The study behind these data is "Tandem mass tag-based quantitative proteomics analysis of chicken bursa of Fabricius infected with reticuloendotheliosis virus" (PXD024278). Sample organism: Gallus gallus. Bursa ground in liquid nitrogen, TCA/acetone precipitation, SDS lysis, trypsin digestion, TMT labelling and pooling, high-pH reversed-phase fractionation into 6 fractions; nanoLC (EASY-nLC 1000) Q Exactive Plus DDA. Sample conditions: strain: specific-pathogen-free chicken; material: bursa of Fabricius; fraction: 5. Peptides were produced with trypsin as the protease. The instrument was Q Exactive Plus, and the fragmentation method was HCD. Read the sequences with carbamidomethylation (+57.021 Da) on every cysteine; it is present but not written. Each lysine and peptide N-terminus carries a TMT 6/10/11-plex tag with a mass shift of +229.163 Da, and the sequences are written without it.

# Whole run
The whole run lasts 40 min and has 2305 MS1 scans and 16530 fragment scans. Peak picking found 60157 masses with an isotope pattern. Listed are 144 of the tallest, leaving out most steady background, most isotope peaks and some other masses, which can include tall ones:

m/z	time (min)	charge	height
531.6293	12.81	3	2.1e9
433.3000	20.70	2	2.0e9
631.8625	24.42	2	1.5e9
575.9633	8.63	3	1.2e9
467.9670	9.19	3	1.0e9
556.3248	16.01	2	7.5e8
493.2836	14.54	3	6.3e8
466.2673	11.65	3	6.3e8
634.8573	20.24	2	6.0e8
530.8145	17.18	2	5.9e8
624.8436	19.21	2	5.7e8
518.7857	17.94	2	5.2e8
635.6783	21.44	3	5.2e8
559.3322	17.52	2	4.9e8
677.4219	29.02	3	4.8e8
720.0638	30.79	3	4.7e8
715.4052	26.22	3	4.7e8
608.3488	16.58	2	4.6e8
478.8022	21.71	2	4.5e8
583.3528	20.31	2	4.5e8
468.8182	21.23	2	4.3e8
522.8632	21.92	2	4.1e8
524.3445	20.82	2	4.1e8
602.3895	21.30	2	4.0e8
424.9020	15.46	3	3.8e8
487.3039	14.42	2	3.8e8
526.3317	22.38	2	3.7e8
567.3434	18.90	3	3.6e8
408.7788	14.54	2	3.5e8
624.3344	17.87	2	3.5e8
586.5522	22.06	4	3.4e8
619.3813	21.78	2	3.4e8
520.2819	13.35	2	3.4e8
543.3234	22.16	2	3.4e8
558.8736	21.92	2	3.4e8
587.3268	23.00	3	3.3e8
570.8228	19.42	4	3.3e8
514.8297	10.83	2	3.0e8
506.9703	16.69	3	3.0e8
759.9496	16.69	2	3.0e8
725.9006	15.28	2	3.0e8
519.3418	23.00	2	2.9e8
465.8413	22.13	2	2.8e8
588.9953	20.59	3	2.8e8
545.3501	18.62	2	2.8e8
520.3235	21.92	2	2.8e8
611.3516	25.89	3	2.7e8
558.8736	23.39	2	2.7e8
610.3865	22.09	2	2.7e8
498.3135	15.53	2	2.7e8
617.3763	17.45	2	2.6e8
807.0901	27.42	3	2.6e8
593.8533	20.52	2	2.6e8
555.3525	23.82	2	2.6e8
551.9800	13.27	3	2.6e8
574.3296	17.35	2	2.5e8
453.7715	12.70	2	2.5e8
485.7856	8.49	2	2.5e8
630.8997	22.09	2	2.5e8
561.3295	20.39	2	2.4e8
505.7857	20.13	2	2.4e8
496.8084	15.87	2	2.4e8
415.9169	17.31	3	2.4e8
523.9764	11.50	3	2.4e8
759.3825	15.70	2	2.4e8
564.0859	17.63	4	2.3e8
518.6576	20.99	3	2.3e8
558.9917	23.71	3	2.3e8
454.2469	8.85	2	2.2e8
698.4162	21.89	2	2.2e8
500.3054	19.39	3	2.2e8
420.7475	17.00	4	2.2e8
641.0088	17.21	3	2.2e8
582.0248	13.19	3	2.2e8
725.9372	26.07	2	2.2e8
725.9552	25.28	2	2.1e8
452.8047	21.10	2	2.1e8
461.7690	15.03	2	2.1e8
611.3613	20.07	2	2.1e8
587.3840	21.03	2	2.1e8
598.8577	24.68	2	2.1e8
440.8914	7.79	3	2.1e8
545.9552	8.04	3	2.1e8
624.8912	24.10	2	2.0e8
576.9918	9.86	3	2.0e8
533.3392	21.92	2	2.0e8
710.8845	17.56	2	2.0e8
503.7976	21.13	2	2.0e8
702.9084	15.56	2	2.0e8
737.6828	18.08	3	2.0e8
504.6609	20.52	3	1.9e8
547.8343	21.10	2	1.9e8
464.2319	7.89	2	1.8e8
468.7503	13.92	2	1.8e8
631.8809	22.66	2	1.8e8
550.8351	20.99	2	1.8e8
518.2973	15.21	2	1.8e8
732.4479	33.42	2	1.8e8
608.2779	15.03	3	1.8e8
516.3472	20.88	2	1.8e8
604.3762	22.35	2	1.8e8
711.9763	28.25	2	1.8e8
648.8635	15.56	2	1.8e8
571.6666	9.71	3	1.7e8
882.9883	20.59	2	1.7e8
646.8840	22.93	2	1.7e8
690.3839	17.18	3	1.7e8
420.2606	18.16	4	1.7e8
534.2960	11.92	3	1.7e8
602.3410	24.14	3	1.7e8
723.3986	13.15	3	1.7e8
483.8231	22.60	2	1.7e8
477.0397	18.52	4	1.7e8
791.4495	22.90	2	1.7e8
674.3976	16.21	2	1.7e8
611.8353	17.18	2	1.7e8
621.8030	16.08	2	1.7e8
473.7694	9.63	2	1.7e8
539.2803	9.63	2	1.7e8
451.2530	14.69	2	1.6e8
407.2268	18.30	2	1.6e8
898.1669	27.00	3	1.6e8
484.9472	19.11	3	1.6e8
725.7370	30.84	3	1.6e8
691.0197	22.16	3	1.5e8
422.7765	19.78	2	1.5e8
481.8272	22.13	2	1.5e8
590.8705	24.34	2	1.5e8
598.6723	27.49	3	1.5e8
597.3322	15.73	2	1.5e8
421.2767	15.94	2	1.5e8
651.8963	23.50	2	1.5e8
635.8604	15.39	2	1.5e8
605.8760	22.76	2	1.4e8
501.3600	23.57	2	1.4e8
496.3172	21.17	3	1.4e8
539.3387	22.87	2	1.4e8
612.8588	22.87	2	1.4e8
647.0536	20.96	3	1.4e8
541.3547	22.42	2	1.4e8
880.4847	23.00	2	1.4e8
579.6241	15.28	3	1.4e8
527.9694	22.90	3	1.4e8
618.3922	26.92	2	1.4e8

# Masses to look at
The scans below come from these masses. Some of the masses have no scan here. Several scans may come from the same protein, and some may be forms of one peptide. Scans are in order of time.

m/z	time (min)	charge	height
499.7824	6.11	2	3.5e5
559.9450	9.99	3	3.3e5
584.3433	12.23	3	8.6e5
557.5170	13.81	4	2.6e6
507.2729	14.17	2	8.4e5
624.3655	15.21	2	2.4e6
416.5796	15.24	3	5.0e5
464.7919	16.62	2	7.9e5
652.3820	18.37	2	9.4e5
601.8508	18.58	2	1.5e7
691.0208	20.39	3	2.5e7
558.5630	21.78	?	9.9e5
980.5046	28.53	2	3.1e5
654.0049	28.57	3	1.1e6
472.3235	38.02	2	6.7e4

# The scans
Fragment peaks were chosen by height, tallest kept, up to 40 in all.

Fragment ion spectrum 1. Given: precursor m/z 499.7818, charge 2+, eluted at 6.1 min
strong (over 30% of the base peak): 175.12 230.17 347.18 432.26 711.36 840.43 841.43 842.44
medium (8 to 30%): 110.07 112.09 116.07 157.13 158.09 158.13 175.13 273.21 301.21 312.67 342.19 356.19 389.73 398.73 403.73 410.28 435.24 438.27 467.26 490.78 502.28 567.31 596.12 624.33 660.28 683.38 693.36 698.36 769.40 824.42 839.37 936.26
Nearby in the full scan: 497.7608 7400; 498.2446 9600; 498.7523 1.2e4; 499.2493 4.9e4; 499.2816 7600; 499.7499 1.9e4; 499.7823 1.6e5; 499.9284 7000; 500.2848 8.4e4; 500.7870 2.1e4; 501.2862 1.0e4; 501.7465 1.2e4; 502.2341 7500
Peptide: AHEGSIR [0.95]
Protein: WD repeat domain 36 (WDR36, A0A8V0YDD9)
Annotation:
| m/z | ion |
|---|---|
| 110.07 | imm H |
| 112.09 | imm R-NH3 |
| 158.09 | y1-NH3 |
| 175.12 | y1 |
| 230.17 | intact tag |
| 273.21 | a1 |
| 301.21 | b1 |
| 312.67 | b4(2+) |
| 347.18 | b5-H2O(2+) |
| 356.19 | b5(2+) |
| 403.73 | b6-H2O(2+) |
| 410.28 | a2 |
| 432.26 | y4 |
| 438.27 | b2 |
| 490.78 | precursor-H2O(2+) |
| 567.31 | b3 |
| 624.33 | b4 |
| 693.36 | b5-H2O |
| 698.36 | y6 |
| 711.36 | b5 |

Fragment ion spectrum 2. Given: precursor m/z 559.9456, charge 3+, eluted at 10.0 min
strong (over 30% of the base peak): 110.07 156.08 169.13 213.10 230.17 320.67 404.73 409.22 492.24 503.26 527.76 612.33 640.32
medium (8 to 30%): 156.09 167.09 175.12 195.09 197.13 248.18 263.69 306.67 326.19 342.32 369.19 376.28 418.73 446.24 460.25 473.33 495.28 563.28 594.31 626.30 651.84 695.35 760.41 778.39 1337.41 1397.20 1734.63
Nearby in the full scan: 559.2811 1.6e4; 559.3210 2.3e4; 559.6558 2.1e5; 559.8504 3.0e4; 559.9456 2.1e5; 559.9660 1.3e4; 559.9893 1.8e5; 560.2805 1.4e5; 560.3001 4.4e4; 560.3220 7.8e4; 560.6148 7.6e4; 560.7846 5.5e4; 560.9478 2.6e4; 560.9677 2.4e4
Peptide: TDGHPVM[Oxidation]AAGSPVGH [0.99]
Protein: WD repeat domain 36 (WDR36, A0A8V0YDD9)
Annotation:
| m/z | ion |
|---|---|
| 110.07 | imm H |
| 156.08 | y1 |
| 169.13 | internal PV-CO |
| 195.09 | y2-H2O |
| 197.13 | internal PV |
| 213.10 | y2 |
| 230.17 | intact tag |
| 320.67 | b4(2+) |
| 369.19 | b5(2+) |
| 409.22 | y4 |
| 418.73 | b6(2+) |
| 446.24 | b2 |
| 492.24 | b7(2+) |
| 503.26 | b3 |
| 527.76 | b8(2+) |
| 563.28 | b9(2+) |
| 612.33 | a4 |
| 626.30 | b11-H2O(2+) |
| 640.32 | b4 |
| 695.35 | y8 |

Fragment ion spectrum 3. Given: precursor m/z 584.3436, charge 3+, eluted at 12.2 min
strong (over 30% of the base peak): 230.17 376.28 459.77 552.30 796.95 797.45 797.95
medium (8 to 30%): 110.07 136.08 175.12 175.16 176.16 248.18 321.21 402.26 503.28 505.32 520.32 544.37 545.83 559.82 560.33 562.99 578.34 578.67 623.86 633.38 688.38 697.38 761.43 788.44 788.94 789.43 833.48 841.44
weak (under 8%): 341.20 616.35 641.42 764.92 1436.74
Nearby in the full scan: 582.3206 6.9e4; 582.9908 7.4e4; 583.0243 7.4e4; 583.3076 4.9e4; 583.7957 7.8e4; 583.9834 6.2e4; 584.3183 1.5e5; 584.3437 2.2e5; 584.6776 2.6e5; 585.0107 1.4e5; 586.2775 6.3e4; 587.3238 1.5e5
Peptide: SKEDSIQEK [0.99]
Protein: Tyrosine-protein kinase (HCK, A0A8V0YLF4)
Annotation:
| m/z | ion |
|---|---|
| 230.17 | intact tag |
| 376.28 | y1 |
| 402.26 | b3(2+) |
| 459.77 | b4(2+) |
| 503.28 | b5(2+) |
| 505.32 | y2 |
| 559.82 | b6(2+) |
| 560.33 | b6(2+) iso1 |
| 578.34 | precursor-H2O(3+) |
| 578.67 | precursor-NH3(3+) |
| 616.35 | y3-NH3 |
| 623.86 | b7(2+) |
| 633.38 | y3 |
| 688.38 | b8(2+) |
| 833.48 | y5 |

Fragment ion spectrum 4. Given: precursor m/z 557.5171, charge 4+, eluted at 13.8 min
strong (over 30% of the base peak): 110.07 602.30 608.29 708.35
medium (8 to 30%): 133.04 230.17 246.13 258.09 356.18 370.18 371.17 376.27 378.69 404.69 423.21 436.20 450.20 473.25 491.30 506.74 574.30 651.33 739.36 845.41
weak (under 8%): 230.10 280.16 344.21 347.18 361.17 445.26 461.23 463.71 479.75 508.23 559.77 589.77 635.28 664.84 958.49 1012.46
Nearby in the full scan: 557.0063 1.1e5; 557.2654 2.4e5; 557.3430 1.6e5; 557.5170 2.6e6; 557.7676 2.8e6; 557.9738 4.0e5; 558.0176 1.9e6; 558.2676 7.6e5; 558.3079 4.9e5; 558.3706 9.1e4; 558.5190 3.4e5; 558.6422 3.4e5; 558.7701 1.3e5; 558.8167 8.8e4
Peptide: NEEHCLPCLHGCDK [0.99]
Protein: E3 ubiquitin-protein ligase MYCBP2 (MYCBP2, A0A8V0X3S6)
Annotation:
| m/z | ion |
|---|---|
| 110.07 | imm H |
| 133.04 | imm C(cam) |
| 230.10 | internal PC-CO |
| 230.17 | intact tag |
| 258.09 | internal PC |
| 344.21 | b1 |
| 361.17 | b4-H2O(2+) |
| 370.18 | b4(2+) |
| 371.17 | internal CLP |
| 376.27 | y1 |
| 423.21 | y5(2+) |
| 445.26 | a2 |
| 450.20 | b5(2+) |
| 473.25 | b2 |
| 479.75 | y6(2+) |
| 491.30 | y2 |
| 506.74 | b6(2+) |
| 508.23 | internal HCLP |
| 559.77 | y7(2+) |
| 574.30 | a3 |
| 602.30 | b3 |
| 608.29 | y8(2+) |
| 635.28 | b8(2+) |
| 651.33 | y3 |
| 664.84 | y9(2+) |
| 708.35 | y4 |
| 739.36 | b4 |
| 845.41 | y5 |
| 958.49 | y6 |
| 1012.46 | b6 |

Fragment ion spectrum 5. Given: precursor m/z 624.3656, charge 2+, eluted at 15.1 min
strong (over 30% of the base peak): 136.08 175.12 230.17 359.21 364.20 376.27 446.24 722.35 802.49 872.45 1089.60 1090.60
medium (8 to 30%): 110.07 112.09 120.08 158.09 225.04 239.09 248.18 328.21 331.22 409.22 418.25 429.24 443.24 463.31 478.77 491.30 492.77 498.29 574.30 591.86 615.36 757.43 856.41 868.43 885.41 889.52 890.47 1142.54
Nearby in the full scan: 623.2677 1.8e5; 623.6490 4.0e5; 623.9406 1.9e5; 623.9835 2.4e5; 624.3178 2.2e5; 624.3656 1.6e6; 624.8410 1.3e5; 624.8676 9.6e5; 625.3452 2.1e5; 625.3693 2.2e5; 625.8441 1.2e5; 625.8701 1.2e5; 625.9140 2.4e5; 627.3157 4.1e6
Peptide: ESPTLDK [0.95]
Protein: RAB3A interacting protein like 1 (RAB3IL1, A0A8V1A7C2)
Annotation:
| m/z | ion |
|---|---|
| 230.17 | intact tag |
| 331.22 | a1 |
| 359.21 | b1 |
| 376.27 | y1 |
| 418.25 | a2 |
| 446.24 | b2 |
| 491.30 | y2 |
| 615.36 | precursor-H2O(2+) |
| 757.43 | b5 |
| 802.49 | y5 |
| 872.45 | b6 |
| 889.52 | y6 |

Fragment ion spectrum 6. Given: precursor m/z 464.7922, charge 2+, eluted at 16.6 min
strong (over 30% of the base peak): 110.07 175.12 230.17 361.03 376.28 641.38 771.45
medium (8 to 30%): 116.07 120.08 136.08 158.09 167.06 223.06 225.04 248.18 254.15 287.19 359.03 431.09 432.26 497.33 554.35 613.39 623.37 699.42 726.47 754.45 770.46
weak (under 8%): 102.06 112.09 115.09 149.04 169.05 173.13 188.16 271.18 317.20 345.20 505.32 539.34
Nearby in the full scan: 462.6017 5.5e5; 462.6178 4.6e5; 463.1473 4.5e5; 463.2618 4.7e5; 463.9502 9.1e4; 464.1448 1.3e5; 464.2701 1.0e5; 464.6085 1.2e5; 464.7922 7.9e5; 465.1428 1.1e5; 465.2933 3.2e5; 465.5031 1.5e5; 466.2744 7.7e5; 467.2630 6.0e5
Peptide: GPLGSIR [0.75]
Protein: E3 ubiquitin-protein ligase (SIAH1, F1P2G0), if the peptide is right
Annotation:
| m/z | ion |
|---|---|
| 112.09 | imm R-NH3 |
| 158.09 | y1-NH3 |
| 175.12 | y1 |
| 230.17 | intact tag |
| 271.18 | y2-NH3 |
| 287.19 | b1 |
| 432.26 | y4 |
| 497.33 | b3 |
| 554.35 | b4 |
| 613.39 | a5 |
| 623.37 | b5-H2O |
| 641.38 | b5 |

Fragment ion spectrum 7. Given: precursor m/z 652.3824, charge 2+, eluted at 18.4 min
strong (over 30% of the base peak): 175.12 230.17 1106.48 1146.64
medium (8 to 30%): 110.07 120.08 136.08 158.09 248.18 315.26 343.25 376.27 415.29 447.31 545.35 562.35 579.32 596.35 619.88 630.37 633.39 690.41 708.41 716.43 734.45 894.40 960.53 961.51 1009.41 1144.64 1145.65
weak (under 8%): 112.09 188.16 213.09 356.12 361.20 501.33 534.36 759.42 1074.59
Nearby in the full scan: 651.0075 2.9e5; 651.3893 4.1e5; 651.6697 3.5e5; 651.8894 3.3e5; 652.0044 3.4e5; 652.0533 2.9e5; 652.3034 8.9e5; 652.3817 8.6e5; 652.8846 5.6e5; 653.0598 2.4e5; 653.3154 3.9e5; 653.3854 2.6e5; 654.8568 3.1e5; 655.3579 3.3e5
Peptide: ITTYPPGAVR [0.90]
Protein: E3 ubiquitin-protein ligase MYCBP2 (MYCBP2, A0A8V0X3S6)
Annotation:
| m/z | ion |
|---|---|
| 112.09 | imm R-NH3 |
| 136.08 | imm Y |
| 158.09 | y1-NH3 |
| 175.12 | y1 |
| 230.17 | intact tag |
| 315.26 | a1 |
| 343.25 | b1 |
| 545.35 | b3 |
| 579.32 | y6-NH3 |
| 596.35 | y6 |
| 708.41 | b4 |
| 759.42 | y7 |
| 961.51 | y9 |

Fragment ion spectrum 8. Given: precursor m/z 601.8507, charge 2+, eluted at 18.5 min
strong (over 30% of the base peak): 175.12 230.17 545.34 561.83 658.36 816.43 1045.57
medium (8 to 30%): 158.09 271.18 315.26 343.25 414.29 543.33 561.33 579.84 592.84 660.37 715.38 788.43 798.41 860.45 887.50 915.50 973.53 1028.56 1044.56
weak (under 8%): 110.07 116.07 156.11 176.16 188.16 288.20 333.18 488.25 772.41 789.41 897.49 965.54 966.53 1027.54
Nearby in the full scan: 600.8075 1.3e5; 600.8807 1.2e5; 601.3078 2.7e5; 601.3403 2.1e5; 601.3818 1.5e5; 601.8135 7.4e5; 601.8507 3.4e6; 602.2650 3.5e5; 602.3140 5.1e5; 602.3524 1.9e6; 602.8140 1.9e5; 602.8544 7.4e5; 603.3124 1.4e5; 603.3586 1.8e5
Peptide: LAEDGTVLR [0.99]
Protein: 5'-nucleotidase domain-containing protein 1 (NT5DC1, E1C3Z6)
Annotation:
| m/z | ion |
|---|---|
| 158.09 | y1-NH3 |
| 175.12 | y1 |
| 230.17 | intact tag |
| 271.18 | y2-NH3 |
| 288.20 | y2 |
| 315.26 | a1 |
| 343.25 | b1 |
| 414.29 | b2 |
| 543.33 | b3 |
| 545.34 | y5 |
| 592.84 | precursor-H2O(2+) |
| 658.36 | b4 |
| 660.37 | y6 |
| 715.38 | b5 |
| 789.41 | y7 |
| 798.41 | b6-H2O |
| 816.43 | b6 |
| 860.45 | y8 |
| 897.49 | b7-H2O |
| 915.50 | b7 |

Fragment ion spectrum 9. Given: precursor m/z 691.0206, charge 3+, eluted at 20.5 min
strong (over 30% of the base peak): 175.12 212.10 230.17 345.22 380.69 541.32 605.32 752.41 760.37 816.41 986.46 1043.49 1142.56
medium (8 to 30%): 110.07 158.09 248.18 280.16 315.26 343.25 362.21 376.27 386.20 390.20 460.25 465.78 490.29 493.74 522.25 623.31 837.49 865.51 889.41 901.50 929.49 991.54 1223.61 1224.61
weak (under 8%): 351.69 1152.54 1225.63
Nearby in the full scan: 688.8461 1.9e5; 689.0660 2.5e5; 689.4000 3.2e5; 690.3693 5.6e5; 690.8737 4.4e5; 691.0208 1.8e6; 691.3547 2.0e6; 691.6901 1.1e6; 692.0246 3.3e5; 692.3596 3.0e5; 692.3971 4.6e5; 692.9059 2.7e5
Peptide: IM[Oxidation]DPNIVGPEHYDVAR [0.99]
Protein: ATP synthase F(1) complex catalytic subunit beta, mitochondrial (ATP5F1B, Q5ZLC5)
Annotation:
| m/z | ion |
|---|---|
| 110.07 | imm H |
| 158.09 | y1-NH3 |
| 175.12 | y1 |
| 212.10 | internal PN |
| 230.17 | intact tag |
| 315.26 | a1 |
| 343.25 | b1 |
| 345.22 | y3 |
| 380.69 | y6(2+) |
| 460.25 | y4 |
| 490.29 | b2 |
| 493.74 | y8(2+) |
| 522.25 | y9(2+) |
| 541.32 | b3-CH4SO |
| 605.32 | b3 |
| 623.31 | y5 |
| 752.41 | b5-CH4SO |
| 760.37 | y6 |
| 816.41 | b5 |
| 889.41 | y7 |
| 901.50 | a6 |
| 929.49 | b6 |
| 986.46 | y8 |
| 1043.49 | y9 |
| 1142.56 | y10 |

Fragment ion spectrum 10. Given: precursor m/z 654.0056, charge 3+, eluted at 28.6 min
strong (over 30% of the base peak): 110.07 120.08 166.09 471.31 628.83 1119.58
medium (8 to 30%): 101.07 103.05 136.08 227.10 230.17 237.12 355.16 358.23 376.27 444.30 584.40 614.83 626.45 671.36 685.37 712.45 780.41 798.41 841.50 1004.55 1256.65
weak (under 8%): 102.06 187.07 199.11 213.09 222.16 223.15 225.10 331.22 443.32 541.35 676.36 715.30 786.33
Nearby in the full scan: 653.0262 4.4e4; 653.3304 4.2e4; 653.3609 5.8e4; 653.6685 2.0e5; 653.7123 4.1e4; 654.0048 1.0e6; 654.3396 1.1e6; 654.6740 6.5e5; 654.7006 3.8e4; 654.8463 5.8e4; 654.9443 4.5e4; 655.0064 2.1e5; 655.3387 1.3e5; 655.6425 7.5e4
Peptide: QILAGEYDHLPEQAF [0.99]
Protein: ATP synthase F(1) complex catalytic subunit beta, mitochondrial (ATP5F1B, Q5ZLC5)
Annotation:
| m/z | ion |
|---|---|
| 101.07 | imm Q |
| 102.06 | imm E |
| 110.07 | imm H |
| 120.08 | imm F |
| 136.08 | imm Y |
| 166.09 | y1 |
| 187.07 | internal GE |
| 199.11 | internal PE-CO |
| 227.10 | internal PE |
| 230.17 | intact tag |
| 237.12 | y2 |
| 355.16 | internal PEQ |
| 358.23 | b1 |
| 443.32 | a2 |
| 471.31 | b2 |
| 584.40 | b3 |
| 628.83 | b9(2+) |
| 676.36 | b10-H2O(2+) |
| 685.37 | b10(2+) |
| 712.45 | b5 |
| 798.41 | b12(2+) |
| 841.50 | b6 |
| 1004.55 | b7 |
| 1119.58 | b8 |
| 1256.65 | b9 |

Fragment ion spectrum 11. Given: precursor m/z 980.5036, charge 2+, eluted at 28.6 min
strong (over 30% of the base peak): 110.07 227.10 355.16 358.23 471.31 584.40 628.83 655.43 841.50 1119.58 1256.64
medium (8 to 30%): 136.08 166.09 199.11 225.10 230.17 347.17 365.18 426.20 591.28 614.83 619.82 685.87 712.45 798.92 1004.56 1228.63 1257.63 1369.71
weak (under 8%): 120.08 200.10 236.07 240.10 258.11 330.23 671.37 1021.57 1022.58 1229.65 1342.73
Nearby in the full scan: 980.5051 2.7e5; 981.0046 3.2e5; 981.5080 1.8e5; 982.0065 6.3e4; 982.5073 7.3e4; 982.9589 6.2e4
The same neutral mass as scan 10, at another charge and at about the same time. Recurring here: that scan's b3, b5, b6, b7, b8, b9, b9(2+) and y1.
Peptide: QILAGEYDHLPEQAF [0.99]
Protein: ATP synthase F(1) complex catalytic subunit beta, mitochondrial (ATP5F1B, Q5ZLC5)
Annotation:
| m/z | ion |
|---|---|
| 110.07 | imm H |
| 120.08 | imm F |
| 136.08 | imm Y |
| 166.09 | y1 |
| 199.11 | internal PE-CO |
| 200.10 | internal QA |
| 227.10 | internal PE |
| 230.17 | intact tag |
| 240.10 | internal EQ-H2O |
| 258.11 | internal EQ |
| 330.23 | a1 |
| 347.17 | y3-H2O |
| 355.16 | internal PEQ |
| 358.23 | b1 |
| 365.18 | y3 |
| 426.20 | internal PEQA |
| 471.31 | b2 |
| 584.40 | b3 |
| 591.28 | y5 |
| 619.82 | b9-H2O(2+) |
| 628.83 | b9(2+) |
| 655.43 | b4 |
| 712.45 | b5 |
| 841.50 | b6 |
| 1004.56 | b7 |
| 1119.58 | b8 |
| 1256.64 | b9 |
| 1369.71 | b10 |

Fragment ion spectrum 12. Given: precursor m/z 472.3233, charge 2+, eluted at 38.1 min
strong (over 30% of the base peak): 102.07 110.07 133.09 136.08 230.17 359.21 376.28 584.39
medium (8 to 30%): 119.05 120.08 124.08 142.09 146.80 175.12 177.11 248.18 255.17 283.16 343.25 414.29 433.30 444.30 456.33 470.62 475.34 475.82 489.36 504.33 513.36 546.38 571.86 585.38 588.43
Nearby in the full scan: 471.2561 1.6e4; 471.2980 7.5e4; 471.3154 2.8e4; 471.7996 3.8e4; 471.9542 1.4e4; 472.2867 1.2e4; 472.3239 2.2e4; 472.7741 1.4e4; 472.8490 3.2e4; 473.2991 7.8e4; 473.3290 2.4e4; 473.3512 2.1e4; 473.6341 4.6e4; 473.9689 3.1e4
Peptide: no peptide assigned

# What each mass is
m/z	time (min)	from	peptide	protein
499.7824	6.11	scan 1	AHEGSIR	WDR36
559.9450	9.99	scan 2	TDGHPVM[Oxidation]AAGSPVGH	WDR36
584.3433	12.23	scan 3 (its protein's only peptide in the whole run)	SKEDSIQEK	HCK (rests on one peptide)
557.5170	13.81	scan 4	NEEHCLPCLHGCDK	MYCBP2
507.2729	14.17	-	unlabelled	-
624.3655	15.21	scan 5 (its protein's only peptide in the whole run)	ESPTLDK	RAB3IL1 (rests on one peptide)
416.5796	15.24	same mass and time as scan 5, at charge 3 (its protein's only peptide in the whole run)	ESPTLDK	RAB3IL1 (rests on one peptide)
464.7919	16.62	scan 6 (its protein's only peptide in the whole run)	GPLGSIR (uncertain)	SIAH1, if the peptide is right (rests on one peptide)
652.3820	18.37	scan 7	ITTYPPGAVR	MYCBP2
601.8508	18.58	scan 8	LAEDGTVLR	NT5DC1
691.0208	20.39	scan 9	IM[Oxidation]DPNIVGPEHYDVAR	ATP5F1B
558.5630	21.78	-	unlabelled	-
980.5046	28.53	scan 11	QILAGEYDHLPEQAF	ATP5F1B
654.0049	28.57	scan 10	QILAGEYDHLPEQAF	ATP5F1B
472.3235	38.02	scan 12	unlabelled	-

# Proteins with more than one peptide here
- Scans 1 and 2: 2 peptides of WD repeat domain 36 (WDR36, A0A8V0YDD9). These scans cover residues 320-334 and 560-566 of its 972 residues.
- Scans 4 and 7: 2 peptides of E3 ubiquitin-protein ligase MYCBP2 (MYCBP2, A0A8V0X3S6). These scans cover residues 920-929 and 4450-4463 of its 4726 residues.
- Scans 9, 10 and 11: 2 peptides of ATP synthase F(1) complex catalytic subunit beta, mitochondrial (ATP5F1B, Q5ZLC5). These scans cover residues 412-427 and 498-512 of its 533 residues.